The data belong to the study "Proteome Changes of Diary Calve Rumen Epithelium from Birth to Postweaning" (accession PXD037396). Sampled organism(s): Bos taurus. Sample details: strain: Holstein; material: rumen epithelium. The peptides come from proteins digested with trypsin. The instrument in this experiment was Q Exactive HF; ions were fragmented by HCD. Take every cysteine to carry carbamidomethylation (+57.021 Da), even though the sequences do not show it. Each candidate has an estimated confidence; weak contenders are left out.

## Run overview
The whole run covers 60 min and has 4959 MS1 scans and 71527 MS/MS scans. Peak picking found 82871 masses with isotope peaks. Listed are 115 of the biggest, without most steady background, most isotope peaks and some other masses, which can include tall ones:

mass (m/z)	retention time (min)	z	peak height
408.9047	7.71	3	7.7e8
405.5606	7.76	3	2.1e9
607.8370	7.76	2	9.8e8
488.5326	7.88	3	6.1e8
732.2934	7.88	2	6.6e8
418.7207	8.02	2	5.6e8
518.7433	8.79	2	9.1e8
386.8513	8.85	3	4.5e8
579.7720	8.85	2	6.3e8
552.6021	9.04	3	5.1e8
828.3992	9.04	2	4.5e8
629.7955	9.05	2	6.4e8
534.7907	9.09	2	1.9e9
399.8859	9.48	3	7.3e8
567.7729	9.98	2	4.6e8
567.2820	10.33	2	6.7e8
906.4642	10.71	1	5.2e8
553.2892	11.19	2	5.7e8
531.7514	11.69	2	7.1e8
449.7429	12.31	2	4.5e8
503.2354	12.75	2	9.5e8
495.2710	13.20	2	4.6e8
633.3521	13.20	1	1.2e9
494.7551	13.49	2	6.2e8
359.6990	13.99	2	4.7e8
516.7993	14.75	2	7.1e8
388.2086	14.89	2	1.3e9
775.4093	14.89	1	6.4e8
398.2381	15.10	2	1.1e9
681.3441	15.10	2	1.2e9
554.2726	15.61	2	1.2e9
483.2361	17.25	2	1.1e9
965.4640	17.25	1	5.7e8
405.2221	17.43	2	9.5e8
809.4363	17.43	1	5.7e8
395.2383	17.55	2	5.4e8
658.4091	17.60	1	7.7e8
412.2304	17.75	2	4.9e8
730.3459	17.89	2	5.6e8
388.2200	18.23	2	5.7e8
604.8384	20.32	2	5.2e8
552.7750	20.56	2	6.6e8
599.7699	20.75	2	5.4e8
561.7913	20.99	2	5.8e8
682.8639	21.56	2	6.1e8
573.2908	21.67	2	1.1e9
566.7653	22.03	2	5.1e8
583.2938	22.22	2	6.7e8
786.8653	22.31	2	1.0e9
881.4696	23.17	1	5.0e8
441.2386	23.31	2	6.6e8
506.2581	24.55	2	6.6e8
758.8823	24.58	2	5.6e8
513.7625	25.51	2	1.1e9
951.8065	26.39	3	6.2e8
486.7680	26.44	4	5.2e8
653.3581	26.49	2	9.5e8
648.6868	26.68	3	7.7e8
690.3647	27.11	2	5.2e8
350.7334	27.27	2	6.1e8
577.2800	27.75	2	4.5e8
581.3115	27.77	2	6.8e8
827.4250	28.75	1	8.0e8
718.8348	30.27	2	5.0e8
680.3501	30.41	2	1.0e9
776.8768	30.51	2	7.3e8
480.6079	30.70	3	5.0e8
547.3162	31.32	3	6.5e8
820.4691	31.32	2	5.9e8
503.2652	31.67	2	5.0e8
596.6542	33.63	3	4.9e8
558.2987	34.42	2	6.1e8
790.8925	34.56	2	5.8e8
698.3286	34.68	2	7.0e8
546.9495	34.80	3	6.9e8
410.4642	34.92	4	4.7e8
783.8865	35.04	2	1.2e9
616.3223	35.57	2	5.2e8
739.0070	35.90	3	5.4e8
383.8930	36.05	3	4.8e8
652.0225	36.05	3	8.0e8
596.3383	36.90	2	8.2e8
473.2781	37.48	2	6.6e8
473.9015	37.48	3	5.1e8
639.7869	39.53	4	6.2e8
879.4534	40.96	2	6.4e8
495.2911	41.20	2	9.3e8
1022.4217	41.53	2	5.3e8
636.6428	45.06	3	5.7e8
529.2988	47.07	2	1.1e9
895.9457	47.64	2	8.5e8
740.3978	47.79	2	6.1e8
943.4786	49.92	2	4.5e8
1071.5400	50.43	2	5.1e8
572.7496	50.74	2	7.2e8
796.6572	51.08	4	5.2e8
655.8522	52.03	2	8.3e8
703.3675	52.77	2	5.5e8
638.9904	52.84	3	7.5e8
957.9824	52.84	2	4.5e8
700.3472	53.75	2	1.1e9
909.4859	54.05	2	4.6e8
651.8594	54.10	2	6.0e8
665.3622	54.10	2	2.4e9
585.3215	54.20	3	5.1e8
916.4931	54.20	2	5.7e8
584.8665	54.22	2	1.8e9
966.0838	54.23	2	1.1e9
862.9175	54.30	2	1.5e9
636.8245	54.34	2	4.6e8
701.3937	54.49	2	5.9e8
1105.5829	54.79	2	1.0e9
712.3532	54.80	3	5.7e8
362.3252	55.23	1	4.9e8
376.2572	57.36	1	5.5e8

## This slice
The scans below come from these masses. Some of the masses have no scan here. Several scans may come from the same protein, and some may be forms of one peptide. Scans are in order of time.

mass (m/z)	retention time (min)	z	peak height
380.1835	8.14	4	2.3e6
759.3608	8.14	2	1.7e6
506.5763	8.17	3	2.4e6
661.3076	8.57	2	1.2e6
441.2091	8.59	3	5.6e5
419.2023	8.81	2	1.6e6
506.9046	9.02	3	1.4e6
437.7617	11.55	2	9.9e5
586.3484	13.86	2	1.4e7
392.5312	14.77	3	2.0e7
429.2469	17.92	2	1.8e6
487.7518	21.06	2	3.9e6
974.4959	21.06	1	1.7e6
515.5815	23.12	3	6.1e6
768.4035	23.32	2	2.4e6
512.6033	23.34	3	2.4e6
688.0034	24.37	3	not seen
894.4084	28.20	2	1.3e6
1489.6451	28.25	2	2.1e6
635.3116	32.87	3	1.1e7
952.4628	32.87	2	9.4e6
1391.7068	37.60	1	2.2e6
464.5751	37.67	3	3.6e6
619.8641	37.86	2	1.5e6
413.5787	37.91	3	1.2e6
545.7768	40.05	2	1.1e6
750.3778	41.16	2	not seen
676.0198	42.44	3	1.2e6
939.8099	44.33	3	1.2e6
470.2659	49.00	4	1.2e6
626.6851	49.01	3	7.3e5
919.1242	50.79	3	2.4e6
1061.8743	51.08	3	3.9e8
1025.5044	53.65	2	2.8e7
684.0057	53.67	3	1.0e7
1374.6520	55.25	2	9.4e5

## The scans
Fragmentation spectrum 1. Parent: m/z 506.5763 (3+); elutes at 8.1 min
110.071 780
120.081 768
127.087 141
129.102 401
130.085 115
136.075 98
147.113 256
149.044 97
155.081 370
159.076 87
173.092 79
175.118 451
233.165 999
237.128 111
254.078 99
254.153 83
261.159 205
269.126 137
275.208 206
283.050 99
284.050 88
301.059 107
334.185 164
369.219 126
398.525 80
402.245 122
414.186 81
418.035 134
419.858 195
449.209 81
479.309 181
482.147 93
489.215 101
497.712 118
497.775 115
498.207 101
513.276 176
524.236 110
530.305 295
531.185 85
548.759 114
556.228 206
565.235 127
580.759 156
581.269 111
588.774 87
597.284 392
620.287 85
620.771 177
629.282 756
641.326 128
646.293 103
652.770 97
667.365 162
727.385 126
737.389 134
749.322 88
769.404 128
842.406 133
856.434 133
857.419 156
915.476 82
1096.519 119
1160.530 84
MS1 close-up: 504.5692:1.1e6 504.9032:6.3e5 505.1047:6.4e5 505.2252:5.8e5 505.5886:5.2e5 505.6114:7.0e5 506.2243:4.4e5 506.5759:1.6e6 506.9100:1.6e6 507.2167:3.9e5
Best candidate: IFPGNM[Oxidation]DNNSHKK
Probability correct: 99%
What each peak is: 147.113 = y1+ | 275.208 = y2+ | 727.385 = y6+ | 842.406 = y7+ | 580.759 = y10++ | 629.282 = y11++ | 419.858 = y11+++ | 261.159 = b2+ | 129.102 = y1-H2O+ | 130.085 = y1-NH3+ | 1096.519 = y10-CH4SO+ | 548.759 = y10-CH4SO++ | 597.284 = y11-CH4SO++ | 620.287 = y11-H2O++ | 620.771 = y11-NH3++ | 233.165 = a2+ | 127.087 = internal PG-CO | 155.081 = internal PG | 269.126 = internal PGN | 531.185 = internal PGNM[Oxidation]D | 110.071 = immonium H | 120.081 = immonium F

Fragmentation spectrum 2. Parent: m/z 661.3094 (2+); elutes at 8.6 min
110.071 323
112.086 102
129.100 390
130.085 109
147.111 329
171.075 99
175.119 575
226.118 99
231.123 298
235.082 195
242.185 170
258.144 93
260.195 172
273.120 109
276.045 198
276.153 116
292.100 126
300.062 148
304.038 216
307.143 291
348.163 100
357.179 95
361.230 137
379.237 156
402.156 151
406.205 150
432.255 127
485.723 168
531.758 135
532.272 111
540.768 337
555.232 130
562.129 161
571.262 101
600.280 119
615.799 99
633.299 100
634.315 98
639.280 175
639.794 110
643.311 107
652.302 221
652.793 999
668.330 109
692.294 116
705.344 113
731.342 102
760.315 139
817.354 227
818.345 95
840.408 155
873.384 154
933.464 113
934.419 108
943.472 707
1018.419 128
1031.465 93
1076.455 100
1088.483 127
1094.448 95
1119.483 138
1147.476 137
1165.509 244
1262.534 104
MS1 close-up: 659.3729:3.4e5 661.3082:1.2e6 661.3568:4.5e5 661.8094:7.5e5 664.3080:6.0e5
Best candidate: RAECLTQCGAR
Probability correct: 90%
What each peak is: 175.119 = y1+ | 1094.448 = y9+ | 1165.509 = y10+ | 731.342 = b6+ | 1076.455 = b9+ | 1147.476 = b10+ | 307.143 = b5-NH3++ | 357.179 = b6-H2O++ | 652.302 = p-H2O++ | 652.793 = p-NH3++ | 112.086 = immonium R-NH3

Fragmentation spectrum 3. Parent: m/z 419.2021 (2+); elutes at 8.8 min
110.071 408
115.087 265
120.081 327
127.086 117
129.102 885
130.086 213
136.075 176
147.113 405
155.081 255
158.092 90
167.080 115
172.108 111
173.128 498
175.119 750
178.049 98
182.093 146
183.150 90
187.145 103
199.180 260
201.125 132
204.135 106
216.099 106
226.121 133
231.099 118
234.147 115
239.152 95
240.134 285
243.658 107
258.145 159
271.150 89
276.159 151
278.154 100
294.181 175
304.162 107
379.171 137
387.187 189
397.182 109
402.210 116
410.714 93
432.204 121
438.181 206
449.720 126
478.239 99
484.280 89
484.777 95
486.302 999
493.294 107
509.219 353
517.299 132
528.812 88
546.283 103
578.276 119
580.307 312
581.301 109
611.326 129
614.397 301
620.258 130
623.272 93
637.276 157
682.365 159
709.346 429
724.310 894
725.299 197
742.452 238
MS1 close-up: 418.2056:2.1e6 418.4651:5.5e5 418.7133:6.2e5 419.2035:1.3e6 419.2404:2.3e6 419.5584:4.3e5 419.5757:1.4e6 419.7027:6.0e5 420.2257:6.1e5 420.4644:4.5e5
Best candidate: LSQACMK
Probability correct: 99%
What each peak is: 147.113 = y1+ | 278.154 = y2+ | 438.181 = y3+ | 509.219 = y4+ | 637.276 = y5+ | 724.310 = y6+ | 201.125 = b2+ | 129.102 = y1-H2O+ | 130.086 = y1-NH3+ | 620.258 = y5-NH3+ | 173.128 = a2+

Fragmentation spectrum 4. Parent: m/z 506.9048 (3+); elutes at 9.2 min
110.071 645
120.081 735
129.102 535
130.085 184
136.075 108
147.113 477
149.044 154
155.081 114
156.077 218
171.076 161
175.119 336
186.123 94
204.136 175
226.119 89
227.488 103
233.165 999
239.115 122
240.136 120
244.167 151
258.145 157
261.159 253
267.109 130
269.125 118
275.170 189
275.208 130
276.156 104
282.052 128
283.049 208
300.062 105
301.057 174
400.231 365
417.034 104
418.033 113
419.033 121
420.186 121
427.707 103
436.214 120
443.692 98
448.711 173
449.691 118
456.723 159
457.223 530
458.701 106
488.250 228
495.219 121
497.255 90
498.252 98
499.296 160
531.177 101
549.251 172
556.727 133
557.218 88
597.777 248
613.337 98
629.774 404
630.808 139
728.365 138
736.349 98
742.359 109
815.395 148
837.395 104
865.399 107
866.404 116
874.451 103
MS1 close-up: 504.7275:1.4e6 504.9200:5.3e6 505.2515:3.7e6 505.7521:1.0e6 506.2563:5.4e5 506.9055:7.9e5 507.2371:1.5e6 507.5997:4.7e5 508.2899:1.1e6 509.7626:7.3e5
Compared with scan 1, the neutral mass is about 0.99 Da heavier. Recurring here: that scan's b2+, y1+ and y2+. Moved by the same mass, divided by the ion's charge: scan 1's y6+ to 728.365, y11++ to 629.774, y11+++ to 420.186.
Best candidate: IFP[Oxidation]GNMDN[Deamidated]NSHKK
Probability correct: 65%
Alternative assignments: IFPGNM[Oxidation]DN[Deamidated]NSHKK (confidence 25%)
What each peak is under the best match: 147.113 = y1+ | 275.208 = y2+ | 499.296 = y4+ | 613.337 = y5+ | 728.365 = y6+ | 629.774 = y11++ | 420.186 = y11+++ | 261.159 = b2+ | 129.102 = y1-H2O+ | 130.085 = y1-NH3+ | 233.165 = a2+ | 110.071 = immonium H | 120.081 = immonium F

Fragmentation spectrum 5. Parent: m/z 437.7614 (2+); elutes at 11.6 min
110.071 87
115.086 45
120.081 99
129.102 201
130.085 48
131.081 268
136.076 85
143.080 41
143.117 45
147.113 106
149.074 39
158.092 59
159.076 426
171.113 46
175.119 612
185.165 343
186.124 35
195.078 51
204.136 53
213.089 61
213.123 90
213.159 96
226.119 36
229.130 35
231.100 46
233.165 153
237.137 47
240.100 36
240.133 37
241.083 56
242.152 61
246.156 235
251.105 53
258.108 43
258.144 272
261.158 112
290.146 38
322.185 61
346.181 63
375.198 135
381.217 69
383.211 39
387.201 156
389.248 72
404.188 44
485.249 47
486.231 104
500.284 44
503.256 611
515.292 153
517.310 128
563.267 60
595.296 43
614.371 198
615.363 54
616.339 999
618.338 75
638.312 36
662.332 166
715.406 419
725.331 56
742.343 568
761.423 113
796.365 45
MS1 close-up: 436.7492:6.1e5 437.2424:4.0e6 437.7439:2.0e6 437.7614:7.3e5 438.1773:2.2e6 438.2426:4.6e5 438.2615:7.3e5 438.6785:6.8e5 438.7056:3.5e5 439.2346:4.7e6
Best candidate: IFVKPDR
Probability correct: 99%
What each peak is: 175.119 = y1+ | 290.146 = y2+ | 387.201 = y3+ | 515.292 = y4+ | 614.371 = y5+ | 761.423 = y6+ | 381.217 = y6++ | 261.158 = b2+ | 158.092 = y1-NH3+ | 233.165 = a2+ | 120.081 = immonium F

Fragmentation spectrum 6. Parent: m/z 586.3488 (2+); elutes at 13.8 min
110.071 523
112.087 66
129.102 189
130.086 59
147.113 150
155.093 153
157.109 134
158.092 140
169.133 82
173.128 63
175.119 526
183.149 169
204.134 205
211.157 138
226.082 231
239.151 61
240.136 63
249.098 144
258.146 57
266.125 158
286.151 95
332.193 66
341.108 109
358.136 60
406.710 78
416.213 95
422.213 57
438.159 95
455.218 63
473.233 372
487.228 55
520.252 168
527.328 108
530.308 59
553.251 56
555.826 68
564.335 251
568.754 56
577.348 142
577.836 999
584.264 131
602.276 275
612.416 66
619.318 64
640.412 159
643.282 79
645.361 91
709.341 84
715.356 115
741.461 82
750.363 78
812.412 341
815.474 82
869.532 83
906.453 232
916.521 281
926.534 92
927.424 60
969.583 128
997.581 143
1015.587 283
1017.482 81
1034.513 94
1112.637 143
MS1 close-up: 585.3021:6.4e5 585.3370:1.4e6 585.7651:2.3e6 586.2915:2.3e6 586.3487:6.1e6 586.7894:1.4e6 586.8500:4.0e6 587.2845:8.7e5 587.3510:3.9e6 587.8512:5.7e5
Best candidate: RVTGIITQGAR
Probability correct: 99%
What each peak is: 175.119 = y1+ | 645.361 = y6+ | 815.474 = y8+ | 916.521 = y9+ | 1015.587 = y10+ | 527.328 = b5+ | 640.412 = b6+ | 741.461 = b7+ | 869.532 = b8+ | 926.534 = b9+ | 997.581 = b10+ | 157.109 = y1-H2O+ | 158.092 = y1-NH3+ | 286.151 = y3-NH3+ | 239.151 = b2-NH3+ | 612.416 = a6+ | 969.583 = a10+ | 577.348 = p-H2O++ | 577.836 = p-NH3++ | 240.136 = internal VTG-H2O | 258.146 = internal VTG | 112.087 = immonium R-NH3
Probable co-eluting peptide: ENDPIEGPDGK, charge 2, m/z 585.77; its peaks: 147.113 = y1+ | 204.134 = y2+ | 416.213 = y4+ | 473.233 = y5+ | 602.276 = y6+ | 715.356 = y7+ | 812.412 = y8+

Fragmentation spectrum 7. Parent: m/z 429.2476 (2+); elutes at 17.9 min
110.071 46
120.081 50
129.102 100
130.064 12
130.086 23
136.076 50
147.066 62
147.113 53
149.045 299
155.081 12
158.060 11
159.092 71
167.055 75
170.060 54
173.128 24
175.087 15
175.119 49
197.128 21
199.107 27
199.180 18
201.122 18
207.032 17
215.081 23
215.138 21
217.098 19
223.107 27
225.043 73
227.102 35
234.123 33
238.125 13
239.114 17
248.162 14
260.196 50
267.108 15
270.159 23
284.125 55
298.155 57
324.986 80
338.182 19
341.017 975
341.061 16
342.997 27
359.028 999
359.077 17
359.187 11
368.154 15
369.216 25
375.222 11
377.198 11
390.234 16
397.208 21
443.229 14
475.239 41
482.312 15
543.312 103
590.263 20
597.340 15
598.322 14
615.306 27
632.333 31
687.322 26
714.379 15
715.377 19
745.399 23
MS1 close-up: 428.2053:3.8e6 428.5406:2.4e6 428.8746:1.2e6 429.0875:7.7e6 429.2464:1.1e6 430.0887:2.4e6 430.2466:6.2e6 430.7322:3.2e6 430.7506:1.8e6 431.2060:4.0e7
Best candidate: WKPADLK
Probability correct: 90%
What each peak is: 147.113 = y1+ | 260.196 = y2+ | 375.222 = y3+ | 543.312 = y5+ | 129.102 = y1-H2O+ | 130.086 = y1-NH3+ | 298.155 = b2-NH3+ | 159.092 = immonium W

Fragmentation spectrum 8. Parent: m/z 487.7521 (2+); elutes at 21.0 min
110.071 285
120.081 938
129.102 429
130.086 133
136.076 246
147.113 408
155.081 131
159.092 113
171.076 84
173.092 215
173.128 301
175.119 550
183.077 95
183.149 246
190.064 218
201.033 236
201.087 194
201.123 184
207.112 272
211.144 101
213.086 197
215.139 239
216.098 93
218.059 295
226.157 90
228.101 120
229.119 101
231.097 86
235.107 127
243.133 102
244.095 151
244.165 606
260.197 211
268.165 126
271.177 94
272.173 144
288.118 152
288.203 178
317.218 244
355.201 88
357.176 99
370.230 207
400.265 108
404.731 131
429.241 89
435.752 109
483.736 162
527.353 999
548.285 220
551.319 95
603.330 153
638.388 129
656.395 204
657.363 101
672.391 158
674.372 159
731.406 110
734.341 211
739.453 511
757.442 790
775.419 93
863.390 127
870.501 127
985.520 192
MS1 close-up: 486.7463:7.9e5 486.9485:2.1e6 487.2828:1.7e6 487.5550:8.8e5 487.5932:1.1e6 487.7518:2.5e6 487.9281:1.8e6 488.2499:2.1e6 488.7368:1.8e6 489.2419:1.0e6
Best candidate: GCTEPLGLK
Probability correct: 99%
What each peak is: 147.113 = y1+ | 260.197 = y2+ | 317.218 = y3+ | 527.353 = y5+ | 656.395 = y6+ | 757.442 = y7+ | 218.059 = b2+ | 129.102 = y1-H2O+ | 130.086 = y1-NH3+ | 638.388 = y6-H2O+ | 190.064 = a2+ | 268.165 = internal PLG

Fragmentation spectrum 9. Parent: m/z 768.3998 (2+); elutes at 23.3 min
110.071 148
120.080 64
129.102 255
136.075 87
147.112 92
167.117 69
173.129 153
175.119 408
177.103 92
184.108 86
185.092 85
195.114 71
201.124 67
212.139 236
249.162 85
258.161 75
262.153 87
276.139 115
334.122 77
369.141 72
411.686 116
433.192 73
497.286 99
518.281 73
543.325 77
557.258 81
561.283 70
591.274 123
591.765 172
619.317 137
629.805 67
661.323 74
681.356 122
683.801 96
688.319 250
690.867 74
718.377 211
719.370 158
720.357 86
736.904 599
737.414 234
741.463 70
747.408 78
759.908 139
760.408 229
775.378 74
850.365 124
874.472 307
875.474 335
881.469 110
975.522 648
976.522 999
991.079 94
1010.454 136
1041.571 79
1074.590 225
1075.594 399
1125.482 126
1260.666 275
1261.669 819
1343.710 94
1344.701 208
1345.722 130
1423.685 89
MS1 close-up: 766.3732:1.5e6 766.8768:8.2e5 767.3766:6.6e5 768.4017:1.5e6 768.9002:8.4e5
Best candidate: KM[Oxidation]WVTGVVTQGASR
Probability correct: 99%
What each peak is: 175.119 = y1+ | 262.153 = y2+ | 619.317 = y6+ | 718.377 = y7+ | 874.472 = y9+ | 975.522 = y10+ | 1074.590 = y11+ | 1260.666 = y12+ | 276.139 = b2+ | 561.283 = b4+ | 681.356 = b13++ | 1343.710 = y13-CH4SO+ | 212.139 = b2-CH4SO+ | 497.286 = b4-CH4SO+ | 433.192 = internal M[Oxidation]WV | 875.474 = y9+ iso1

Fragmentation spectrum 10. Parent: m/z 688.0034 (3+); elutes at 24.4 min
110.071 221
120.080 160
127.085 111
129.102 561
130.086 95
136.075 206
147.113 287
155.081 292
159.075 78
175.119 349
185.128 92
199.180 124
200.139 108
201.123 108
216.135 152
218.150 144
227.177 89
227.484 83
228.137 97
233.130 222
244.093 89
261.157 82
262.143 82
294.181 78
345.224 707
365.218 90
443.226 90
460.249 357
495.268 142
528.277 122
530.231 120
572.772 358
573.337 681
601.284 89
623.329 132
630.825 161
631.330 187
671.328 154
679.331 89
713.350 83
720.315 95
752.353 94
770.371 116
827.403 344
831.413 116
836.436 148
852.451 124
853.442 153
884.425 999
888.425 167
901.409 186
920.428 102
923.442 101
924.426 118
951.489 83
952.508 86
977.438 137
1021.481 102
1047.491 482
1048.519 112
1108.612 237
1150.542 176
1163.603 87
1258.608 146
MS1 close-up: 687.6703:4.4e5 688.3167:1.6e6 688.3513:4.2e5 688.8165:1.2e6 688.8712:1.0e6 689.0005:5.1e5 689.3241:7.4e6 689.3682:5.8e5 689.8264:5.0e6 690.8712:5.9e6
Best candidate: SKTDQDKPFILEEHMDK at M+1
Probability correct: 90%
What each peak is: 147.113 = y1+ | 262.143 = y2+ | 530.231 = y4+ | 901.409 = y7+ | 1258.608 = y10+ | 923.442 = y15++ | 216.135 = b2+ | 1047.491 = b9+ | 129.102 = y1-H2O+ | 130.086 = y1-NH3+ | 572.772 = y9-NH3++ | 110.071 = immonium H | 120.080 = immonium F

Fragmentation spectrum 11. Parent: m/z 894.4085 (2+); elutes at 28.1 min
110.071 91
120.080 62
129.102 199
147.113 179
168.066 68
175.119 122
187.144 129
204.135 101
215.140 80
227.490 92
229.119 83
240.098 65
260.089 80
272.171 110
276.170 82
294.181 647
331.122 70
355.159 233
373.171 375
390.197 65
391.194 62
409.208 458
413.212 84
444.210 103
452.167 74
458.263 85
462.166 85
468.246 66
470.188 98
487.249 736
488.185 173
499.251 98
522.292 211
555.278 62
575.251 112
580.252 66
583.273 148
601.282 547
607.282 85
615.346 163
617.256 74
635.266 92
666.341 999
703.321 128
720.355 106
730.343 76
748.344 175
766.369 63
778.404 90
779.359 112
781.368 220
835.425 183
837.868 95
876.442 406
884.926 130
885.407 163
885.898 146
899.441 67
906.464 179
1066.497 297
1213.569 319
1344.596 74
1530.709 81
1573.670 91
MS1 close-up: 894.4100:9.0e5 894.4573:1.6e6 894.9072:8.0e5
Best candidate: ITDNMFCAGYKPGEGK
Probability correct: 99%
What each peak is: 147.113 = y1+ | 204.135 = y2+ | 390.197 = y4+ | 487.249 = y5+ | 615.346 = y6+ | 778.404 = y7+ | 835.425 = y8+ | 906.464 = y9+ | 1066.497 = y10+ | 1213.569 = y11+ | 607.282 = y11++ | 1344.596 = y12+ | 1573.670 = y14+ | 837.868 = y15++ | 215.140 = b2+ | 444.210 = b4+ | 575.251 = b5+ | 129.102 = y1-H2O+ | 373.171 = y4-NH3+ | 409.208 = y8-H2O++ | 187.144 = a2+ | 885.407 = p-H2O++ | 885.898 = p-NH3++ | 331.122 = internal TDN | 462.166 = internal TDNM | 120.080 = immonium F

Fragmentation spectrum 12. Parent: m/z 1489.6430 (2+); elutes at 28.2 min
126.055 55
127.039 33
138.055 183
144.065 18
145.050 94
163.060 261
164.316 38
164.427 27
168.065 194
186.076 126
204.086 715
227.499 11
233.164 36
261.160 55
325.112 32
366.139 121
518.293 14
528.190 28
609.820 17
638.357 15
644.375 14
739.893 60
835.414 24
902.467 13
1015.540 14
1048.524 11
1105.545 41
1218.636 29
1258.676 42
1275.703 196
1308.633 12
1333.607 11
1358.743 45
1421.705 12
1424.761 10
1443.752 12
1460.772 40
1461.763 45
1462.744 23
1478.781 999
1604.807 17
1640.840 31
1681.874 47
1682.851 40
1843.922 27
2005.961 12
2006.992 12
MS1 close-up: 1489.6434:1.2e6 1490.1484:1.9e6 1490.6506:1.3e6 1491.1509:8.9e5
Best candidate: IFIGNVN[Glycan:HexNAc2Hex8]NSGLK
Probability correct: 90%
What each peak is: 518.293 = y5+ | 902.467 = y9+ | 261.160 = b2+ | 644.375 = b6+ | 233.164 = a2+ | 138.055 = HexNAc fragment | 144.065 = HexNAc fragment | 168.065 = HexNAc-2H2O | 186.076 = HexNAc-H2O | 204.086 = HexNAc | 366.139 = HexHexNAc | 528.190 = Hex2HexNAc | 638.357 = Y0++ | 739.893 = Y1++ | 1275.703 = Y0+ | 1478.781 = Y1+ | 1681.874 = Y2+ | 1843.922 = Y3+ | 2005.961 = Y4+

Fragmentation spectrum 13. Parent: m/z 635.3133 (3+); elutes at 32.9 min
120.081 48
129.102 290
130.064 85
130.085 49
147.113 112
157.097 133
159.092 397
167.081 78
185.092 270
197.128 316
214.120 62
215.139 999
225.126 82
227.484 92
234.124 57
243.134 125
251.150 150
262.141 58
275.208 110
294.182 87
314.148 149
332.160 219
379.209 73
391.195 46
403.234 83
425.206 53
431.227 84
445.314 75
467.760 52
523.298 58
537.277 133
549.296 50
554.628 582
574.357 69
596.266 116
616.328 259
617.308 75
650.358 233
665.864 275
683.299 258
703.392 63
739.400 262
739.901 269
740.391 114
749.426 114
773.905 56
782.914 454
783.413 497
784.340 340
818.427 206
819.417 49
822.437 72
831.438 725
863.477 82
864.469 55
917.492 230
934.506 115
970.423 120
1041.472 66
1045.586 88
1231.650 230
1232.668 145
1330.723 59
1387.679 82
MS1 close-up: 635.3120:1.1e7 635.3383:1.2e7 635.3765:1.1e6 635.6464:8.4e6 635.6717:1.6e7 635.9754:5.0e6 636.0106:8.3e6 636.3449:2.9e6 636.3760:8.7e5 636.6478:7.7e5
Best candidate: LHQTGIVNAWTSGNYDK
Probability correct: 99%
What each peak is: 147.113 = y1+ | 262.141 = y2+ | 425.206 = y3+ | 596.266 = y5+ | 683.299 = y6+ | 784.340 = y7+ | 970.423 = y8+ | 1041.472 = y9+ | 251.150 = b2+ | 379.209 = b3+ | 537.277 = b5+ | 650.358 = b6+ | 749.426 = b7+ | 863.477 = b8+ | 934.506 = b9+ | 467.760 = b9++ | 129.102 = y1-H2O+ | 130.085 = y1-NH3+ | 917.492 = b9-NH3+ | 159.092 = immonium W
Probable co-eluting peptide: ELPSFVGEKVDEEGLKK, charge 3, m/z 635.34; its peaks: 243.134 = b2+ | 275.208 = y2+ | 445.314 = y4+ | 574.357 = y5+ | 818.427 = y7+ | 1045.586 = y9+ | 1231.650 = y11+ | 1330.723 = y12+

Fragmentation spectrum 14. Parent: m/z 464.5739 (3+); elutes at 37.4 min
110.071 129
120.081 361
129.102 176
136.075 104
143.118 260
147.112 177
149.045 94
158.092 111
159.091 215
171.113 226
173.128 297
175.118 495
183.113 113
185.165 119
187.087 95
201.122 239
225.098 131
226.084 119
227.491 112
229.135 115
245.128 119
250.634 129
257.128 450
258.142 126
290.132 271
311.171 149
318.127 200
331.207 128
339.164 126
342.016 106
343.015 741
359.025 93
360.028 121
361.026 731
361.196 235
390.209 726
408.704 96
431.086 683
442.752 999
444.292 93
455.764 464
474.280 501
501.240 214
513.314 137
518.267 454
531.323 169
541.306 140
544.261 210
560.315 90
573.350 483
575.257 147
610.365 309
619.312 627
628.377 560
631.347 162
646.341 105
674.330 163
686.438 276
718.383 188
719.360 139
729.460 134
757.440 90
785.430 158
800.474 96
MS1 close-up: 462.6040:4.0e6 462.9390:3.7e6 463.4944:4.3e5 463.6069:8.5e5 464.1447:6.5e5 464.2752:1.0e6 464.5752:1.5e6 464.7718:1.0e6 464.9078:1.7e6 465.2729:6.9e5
Compared with scan 9, the neutral mass is about 144.09 Da lighter. Shared peaks include that scan's y1+, y6+ and y7+.
Best candidate: MWVTGVVTQGASR
Probability correct: 99%
What each peak is: 175.118 = y1+ | 390.209 = y4+ | 518.267 = y5+ | 619.312 = y6+ | 718.383 = y7+ | 318.127 = b2+ | 674.330 = b6+ | 158.092 = y1-NH3+ | 501.240 = y5-NH3+ | 250.634 = y5-H2O++ | 290.132 = a2+ | 258.142 = internal VTG | 159.091 = immonium W

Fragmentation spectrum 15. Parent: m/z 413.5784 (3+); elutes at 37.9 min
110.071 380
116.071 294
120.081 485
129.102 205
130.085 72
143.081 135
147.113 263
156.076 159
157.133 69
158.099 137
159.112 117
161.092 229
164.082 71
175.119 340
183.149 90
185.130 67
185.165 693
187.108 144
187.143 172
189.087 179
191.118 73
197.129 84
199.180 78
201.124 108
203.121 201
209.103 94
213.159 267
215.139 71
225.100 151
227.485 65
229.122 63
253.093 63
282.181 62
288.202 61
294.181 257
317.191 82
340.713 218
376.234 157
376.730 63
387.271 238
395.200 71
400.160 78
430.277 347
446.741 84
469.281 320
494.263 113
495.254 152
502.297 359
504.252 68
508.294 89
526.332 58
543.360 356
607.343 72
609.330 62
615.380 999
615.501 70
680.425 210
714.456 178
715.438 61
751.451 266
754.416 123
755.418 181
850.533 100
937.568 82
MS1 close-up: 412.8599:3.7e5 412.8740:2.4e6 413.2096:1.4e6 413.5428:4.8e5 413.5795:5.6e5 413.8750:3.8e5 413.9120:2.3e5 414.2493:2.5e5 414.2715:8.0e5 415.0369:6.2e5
Best candidate: STISVAHLLAAR
Probability correct: 99%
What each peak is: 175.119 = y1+ | 317.191 = y3+ | 430.277 = y4+ | 543.360 = y5+ | 680.425 = y6+ | 340.713 = y6++ | 751.451 = y7+ | 376.234 = y7++ | 850.533 = y8+ | 937.568 = y9+ | 469.281 = y9++ | 189.087 = b2+ | 526.332 = y5-NH3+ | 161.092 = a2+ | 110.071 = immonium H

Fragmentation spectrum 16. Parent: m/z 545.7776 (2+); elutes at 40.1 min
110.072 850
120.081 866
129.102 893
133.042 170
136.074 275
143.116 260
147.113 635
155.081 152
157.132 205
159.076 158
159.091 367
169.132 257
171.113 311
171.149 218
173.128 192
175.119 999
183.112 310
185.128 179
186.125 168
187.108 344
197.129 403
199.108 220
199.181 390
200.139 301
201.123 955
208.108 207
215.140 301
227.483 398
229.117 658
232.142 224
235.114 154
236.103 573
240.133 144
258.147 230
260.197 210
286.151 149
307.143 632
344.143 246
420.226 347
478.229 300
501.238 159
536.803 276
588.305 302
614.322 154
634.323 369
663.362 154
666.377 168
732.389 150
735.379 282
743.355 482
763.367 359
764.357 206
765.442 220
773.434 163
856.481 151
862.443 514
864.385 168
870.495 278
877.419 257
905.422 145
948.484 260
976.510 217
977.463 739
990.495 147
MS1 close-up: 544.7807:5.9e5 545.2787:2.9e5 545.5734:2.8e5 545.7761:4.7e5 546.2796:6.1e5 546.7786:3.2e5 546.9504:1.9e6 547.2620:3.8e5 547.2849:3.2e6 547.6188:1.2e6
Best candidate: IDVEDVLCK
Probability correct: 99%
What each peak is: 147.113 = y1+ | 307.143 = y2+ | 420.226 = y3+ | 634.323 = y5+ | 763.367 = y6+ | 862.443 = y7+ | 977.463 = y8+ | 229.117 = b2+ | 129.102 = y1-H2O+ | 201.123 = a2+ | 344.143 = internal DVE | 133.042 = immonium C(cam)

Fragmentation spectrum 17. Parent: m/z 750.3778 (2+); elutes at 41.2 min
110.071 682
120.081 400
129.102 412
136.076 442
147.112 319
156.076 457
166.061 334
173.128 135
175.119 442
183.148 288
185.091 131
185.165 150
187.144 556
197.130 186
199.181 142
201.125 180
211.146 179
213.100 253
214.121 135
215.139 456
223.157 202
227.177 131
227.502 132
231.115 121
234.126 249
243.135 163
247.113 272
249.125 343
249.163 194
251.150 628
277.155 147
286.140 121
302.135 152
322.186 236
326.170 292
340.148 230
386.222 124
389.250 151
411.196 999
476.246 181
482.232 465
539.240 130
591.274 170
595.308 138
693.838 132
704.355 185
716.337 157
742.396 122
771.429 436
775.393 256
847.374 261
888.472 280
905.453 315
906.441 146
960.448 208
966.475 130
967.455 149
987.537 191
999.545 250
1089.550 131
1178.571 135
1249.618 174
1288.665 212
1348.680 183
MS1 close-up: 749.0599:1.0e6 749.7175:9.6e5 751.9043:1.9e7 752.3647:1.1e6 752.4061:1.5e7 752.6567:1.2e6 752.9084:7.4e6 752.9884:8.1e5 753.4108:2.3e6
Best candidate: IHACLYFIAPTGH
Probability correct: 99%
What each peak is: 156.076 = y1+ | 213.100 = y2+ | 411.196 = y4+ | 482.232 = y5+ | 742.396 = y7+ | 905.453 = y8+ | 1178.571 = y10+ | 1249.618 = y11+ | 693.838 = y12++ | 251.150 = b2+ | 322.186 = b3+ | 595.308 = b5+ | 1089.550 = b9+ | 223.157 = a2+ | 110.071 = immonium H | 120.081 = immonium F | 136.076 = immonium Y

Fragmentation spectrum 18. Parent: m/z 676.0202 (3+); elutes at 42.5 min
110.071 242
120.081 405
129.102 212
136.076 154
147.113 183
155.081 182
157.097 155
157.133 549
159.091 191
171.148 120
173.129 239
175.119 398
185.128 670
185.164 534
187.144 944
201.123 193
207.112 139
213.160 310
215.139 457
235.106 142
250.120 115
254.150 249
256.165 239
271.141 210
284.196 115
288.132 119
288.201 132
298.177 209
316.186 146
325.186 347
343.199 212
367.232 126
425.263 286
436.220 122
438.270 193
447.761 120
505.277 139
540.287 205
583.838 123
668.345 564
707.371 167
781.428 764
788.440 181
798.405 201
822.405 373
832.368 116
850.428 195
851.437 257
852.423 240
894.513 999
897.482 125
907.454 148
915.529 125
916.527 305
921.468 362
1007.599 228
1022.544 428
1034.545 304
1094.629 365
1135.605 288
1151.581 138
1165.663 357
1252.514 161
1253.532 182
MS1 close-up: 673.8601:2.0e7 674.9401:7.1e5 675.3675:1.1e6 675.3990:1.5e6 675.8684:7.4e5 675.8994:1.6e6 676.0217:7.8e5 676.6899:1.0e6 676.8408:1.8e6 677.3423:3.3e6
Best candidate: LVAFSSGVENPHGVWAVTR
Probability correct: 90%
What each peak is: 175.119 = y1+ | 788.440 = y7+ | 1022.544 = y9+ | 798.405 = y15++ | 907.454 = y17++ | 213.160 = b2+ | 284.196 = b3+ | 185.164 = a2+ | 110.071 = immonium H | 120.081 = immonium F | 159.091 = immonium W

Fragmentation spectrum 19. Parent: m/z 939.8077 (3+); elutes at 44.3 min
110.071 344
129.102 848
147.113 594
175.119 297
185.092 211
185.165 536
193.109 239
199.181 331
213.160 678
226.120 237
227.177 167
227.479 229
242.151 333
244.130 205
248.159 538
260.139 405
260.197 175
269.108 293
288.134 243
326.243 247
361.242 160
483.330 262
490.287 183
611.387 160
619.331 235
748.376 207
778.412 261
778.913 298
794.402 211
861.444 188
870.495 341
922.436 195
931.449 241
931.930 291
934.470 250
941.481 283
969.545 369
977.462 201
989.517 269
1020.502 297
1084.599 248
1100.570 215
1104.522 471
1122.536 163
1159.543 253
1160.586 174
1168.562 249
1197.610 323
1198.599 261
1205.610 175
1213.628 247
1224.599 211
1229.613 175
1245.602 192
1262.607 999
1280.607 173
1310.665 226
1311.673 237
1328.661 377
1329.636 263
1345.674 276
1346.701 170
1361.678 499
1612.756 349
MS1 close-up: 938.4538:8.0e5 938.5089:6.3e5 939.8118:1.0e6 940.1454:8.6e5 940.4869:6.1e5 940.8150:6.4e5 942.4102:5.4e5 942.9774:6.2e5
Best candidate: KLQIQCVVEDDKVGTDQLEEEITK
Probability correct: 99%
What each peak is: 147.113 = y1+ | 248.159 = y2+ | 361.242 = y3+ | 490.287 = y4+ | 619.331 = y5+ | 748.376 = y6+ | 861.444 = y7+ | 989.517 = y8+ | 1104.522 = y9+ | 1205.610 = y10+ | 1262.607 = y11+ | 1361.678 = y12+ | 1224.599 = y21++ | 483.330 = b4+ | 611.387 = b5+ | 870.495 = b7+ | 969.545 = b8+ | 1213.628 = b10+ | 1328.661 = b11+ | 778.412 = b13++ | 129.102 = y1-H2O+ | 1245.602 = y11-NH3+ | 794.402 = y14-NH3++ | 1159.543 = y20-NH3++ | 1310.665 = b11-H2O+ | 242.151 = internal LQ | 244.130 = internal DK | 778.913 = b13++ iso1 | 1311.673 = b11-H2O+ iso1

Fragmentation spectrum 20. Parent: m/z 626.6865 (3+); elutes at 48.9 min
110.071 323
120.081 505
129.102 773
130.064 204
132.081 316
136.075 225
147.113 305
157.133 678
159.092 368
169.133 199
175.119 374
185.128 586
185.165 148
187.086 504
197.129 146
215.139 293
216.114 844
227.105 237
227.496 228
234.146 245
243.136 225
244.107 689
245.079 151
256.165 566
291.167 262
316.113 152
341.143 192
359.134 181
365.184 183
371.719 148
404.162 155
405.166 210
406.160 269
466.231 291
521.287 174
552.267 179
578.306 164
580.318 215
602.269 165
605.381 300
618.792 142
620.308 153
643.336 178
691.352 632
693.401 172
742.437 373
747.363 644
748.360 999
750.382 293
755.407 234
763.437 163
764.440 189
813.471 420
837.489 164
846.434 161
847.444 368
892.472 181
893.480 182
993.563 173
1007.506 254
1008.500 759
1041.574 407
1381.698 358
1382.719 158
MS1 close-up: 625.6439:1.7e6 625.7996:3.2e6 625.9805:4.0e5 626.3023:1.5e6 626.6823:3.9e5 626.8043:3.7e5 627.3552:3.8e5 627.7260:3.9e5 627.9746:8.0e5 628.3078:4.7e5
Best candidate: AIALKPENPMAHFLLGR
Probability correct: 99%
What each peak is: 175.119 = y1+ | 605.381 = y5+ | 742.437 = y6+ | 371.719 = y6++ | 813.471 = y7+ | 1041.574 = y9+ | 521.287 = y9++ | 578.306 = y10++ | 1381.698 = y12+ | 691.352 = y12++ | 755.407 = y13++ | 185.128 = b2+ | 256.165 = b3+ | 837.489 = b8+ | 157.133 = a2+ | 341.143 = internal PEN | 110.071 = immonium H | 120.081 = immonium F

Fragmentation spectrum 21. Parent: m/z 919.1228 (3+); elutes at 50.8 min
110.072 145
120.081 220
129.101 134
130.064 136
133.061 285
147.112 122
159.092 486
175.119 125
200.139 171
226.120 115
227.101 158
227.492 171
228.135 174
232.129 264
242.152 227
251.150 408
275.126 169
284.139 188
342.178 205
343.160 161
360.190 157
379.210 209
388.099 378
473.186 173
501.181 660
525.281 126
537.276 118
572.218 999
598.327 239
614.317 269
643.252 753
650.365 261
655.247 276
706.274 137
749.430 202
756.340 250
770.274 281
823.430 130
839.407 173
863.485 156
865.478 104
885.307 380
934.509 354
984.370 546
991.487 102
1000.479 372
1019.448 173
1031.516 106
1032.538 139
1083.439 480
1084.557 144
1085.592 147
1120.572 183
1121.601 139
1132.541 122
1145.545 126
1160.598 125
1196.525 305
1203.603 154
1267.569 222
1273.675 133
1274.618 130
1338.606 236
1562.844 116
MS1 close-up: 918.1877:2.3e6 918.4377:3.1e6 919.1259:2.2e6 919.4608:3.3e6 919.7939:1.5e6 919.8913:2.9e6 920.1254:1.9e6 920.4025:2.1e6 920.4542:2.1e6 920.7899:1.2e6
Relative to scan 13, the neutral mass is about 851.43 Da heavier. Recurring here: that scan's b2+, b3+, b5+, b6+, b7+, b8+ and b9+.
Best candidate: LHQTGIVNAWTSGNYDKNPWIQVN
Probability correct: 99%
What each peak is: 133.061 = y1+ | 232.129 = y2+ | 360.190 = y3+ | 251.150 = b2+ | 379.210 = b3+ | 537.276 = b5+ | 650.365 = b6+ | 749.430 = b7+ | 863.485 = b8+ | 934.509 = b9+ | 1120.572 = b10+ | 1000.479 = b18++ | 342.178 = y3-H2O+ | 343.160 = y3-NH3+ | 991.487 = b18-H2O++ | 525.281 = internal PWIQ | 110.072 = immonium H | 159.092 = immonium W

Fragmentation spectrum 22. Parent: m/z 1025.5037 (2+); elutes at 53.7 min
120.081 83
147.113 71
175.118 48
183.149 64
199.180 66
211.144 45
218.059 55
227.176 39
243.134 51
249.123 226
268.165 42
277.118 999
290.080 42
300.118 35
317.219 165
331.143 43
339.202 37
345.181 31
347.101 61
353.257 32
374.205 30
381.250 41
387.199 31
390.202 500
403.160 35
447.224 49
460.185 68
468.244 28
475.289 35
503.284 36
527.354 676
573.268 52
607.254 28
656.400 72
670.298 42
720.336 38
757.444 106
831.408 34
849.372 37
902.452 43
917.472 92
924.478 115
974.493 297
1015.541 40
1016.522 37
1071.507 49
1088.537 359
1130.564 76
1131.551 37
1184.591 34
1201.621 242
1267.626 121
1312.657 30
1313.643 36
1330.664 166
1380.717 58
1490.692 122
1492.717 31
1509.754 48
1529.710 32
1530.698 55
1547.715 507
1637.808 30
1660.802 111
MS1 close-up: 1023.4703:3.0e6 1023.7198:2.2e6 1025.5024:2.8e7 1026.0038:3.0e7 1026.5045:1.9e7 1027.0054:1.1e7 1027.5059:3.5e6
Against scan 8, this peptide measures about 1075.50 Da heavier. Shared peaks include that scan's y1+, y3+, y5+, y6+ and y7+.
Best candidate: FELLGCELNGCTEPLGLK
Probability correct: 99%
What each peak is: 147.113 = y1+ | 317.219 = y3+ | 527.354 = y5+ | 656.400 = y6+ | 757.444 = y7+ | 917.472 = y8+ | 974.493 = y9+ | 1088.537 = y10+ | 1201.621 = y11+ | 1330.664 = y12+ | 1490.692 = y13+ | 1547.715 = y14+ | 1660.802 = y15+ | 277.118 = b2+ | 390.202 = b3+ | 503.284 = b4+ | 720.336 = b6+ | 849.372 = b7+ | 1071.507 = y10-NH3+ | 1184.591 = y11-NH3+ | 1312.657 = y12-H2O+ | 1313.643 = y12-NH3+ | 1529.710 = y14-H2O+ | 1530.698 = y14-NH3+ | 249.123 = a2+ | 475.289 = a4+ | 183.149 = internal PL-CO | 199.180 = internal LL-CO | 211.144 = internal PL | 218.059 = internal GC | 227.176 = internal LL | 243.134 = internal EL | 268.165 = internal PLG | 290.080 = internal CE | 331.143 = internal LGC | 347.101 = internal GCE | 381.250 = internal PLGL | 403.160 = internal CEL | 460.185 = internal LGCE | 120.081 = immonium F

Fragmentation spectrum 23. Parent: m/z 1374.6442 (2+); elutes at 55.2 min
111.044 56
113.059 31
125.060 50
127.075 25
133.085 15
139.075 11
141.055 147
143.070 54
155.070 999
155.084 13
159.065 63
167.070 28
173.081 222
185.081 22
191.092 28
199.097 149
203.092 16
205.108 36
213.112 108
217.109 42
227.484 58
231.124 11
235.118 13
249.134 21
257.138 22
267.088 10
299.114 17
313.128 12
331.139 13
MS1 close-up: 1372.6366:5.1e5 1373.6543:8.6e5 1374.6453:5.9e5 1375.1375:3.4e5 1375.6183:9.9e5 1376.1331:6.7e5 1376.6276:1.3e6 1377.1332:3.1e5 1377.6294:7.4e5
Best candidate: none found

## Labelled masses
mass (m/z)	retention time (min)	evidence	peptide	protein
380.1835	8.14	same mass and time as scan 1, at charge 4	IFPGNM[Oxidation]DNNSHKK	MFGE8
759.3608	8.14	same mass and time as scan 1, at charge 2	IFPGNM[Oxidation]DNNSHKK	MFGE8
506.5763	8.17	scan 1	IFPGNM[Oxidation]DNNSHKK	MFGE8
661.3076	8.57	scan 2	RAECLTQCGAR	P3H3
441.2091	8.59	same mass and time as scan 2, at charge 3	RAECLTQCGAR	P3H3
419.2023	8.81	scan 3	LSQACMK	HIBCH
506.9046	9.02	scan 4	IFP[Oxidation]GNMDN[Deamidated]NSHKK (site uncertain)	MFGE8
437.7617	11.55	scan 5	IFVKPDR	MRPL11
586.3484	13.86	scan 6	RVTGIITQGAR	MFGE8
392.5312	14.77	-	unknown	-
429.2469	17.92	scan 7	WKPADLK	HIBCH
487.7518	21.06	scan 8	GCTEPLGLK	MFGE8
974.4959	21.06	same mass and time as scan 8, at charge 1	GCTEPLGLK	MFGE8
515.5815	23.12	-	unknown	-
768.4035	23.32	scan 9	KM[Oxidation]WVTGVVTQGASR	MFGE8
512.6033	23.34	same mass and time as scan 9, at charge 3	KM[Oxidation]WVTGVVTQGASR	MFGE8
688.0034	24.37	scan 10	SKTDQDKPFILEEHMDK at M+1	HIBCH
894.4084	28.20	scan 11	ITDNMFCAGYKPGEGK	F2
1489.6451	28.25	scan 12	IFIGNVN[Glycan:HexNAc2Hex8]NSGLK	MFGE8
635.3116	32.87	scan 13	LHQTGIVNAWTSGNYDK	MFGE8
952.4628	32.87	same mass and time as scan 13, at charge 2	LHQTGIVNAWTSGNYDK	MFGE8
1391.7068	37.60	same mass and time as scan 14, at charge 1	MWVTGVVTQGASR	MFGE8
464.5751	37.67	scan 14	MWVTGVVTQGASR	MFGE8
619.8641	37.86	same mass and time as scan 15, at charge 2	STISVAHLLAAR	FAM98A
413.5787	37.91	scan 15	STISVAHLLAAR	FAM98A
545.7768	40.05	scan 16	IDVEDVLCK	TBC1D15
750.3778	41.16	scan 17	IHACLYFIAPTGH	SEPTIN11 (or a close relative)
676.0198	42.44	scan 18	LVAFSSGVENPHGVWAVTR	P3H3
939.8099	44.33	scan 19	KLQIQCVVEDDKVGTDQLEEEITK	EEF1D
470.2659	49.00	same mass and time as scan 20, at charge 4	AIALKPENPMAHFLLGR	RMDN3
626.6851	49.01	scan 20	AIALKPENPMAHFLLGR	RMDN3
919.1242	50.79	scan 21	LHQTGIVNAWTSGNYDKNPWIQVN	MFGE8
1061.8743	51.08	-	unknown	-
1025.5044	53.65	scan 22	FELLGCELNGCTEPLGLK	MFGE8
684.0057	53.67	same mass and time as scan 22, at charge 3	FELLGCELNGCTEPLGLK	MFGE8
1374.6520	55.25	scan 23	unknown	-

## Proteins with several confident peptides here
- Scans 1, 4, 6, 8, 9, 12, 13, 14, 21 and 22: 9 peptides of Lactadherin (MFGE8, Q95114). These scans cover residues 147-170, 174-187, 221-232, 260-277, 338-348 and 383-395 of its 427 residues.
- Scans 2 and 18: 2 peptides of procollagen-proline 3-dioxygenase (P3H3, A0AAA9T1J2). These scans cover residues 113-123 and 663-681 of its 751 residues.
- Scans 3, 7 and 10: 3 peptides of 3-hydroxyisobutyryl-CoA hydrolase, mitochondrial (HIBCH, Q2HJ73). These scans cover residues 251-267, 332-338 and 359-365 of its 386 residues.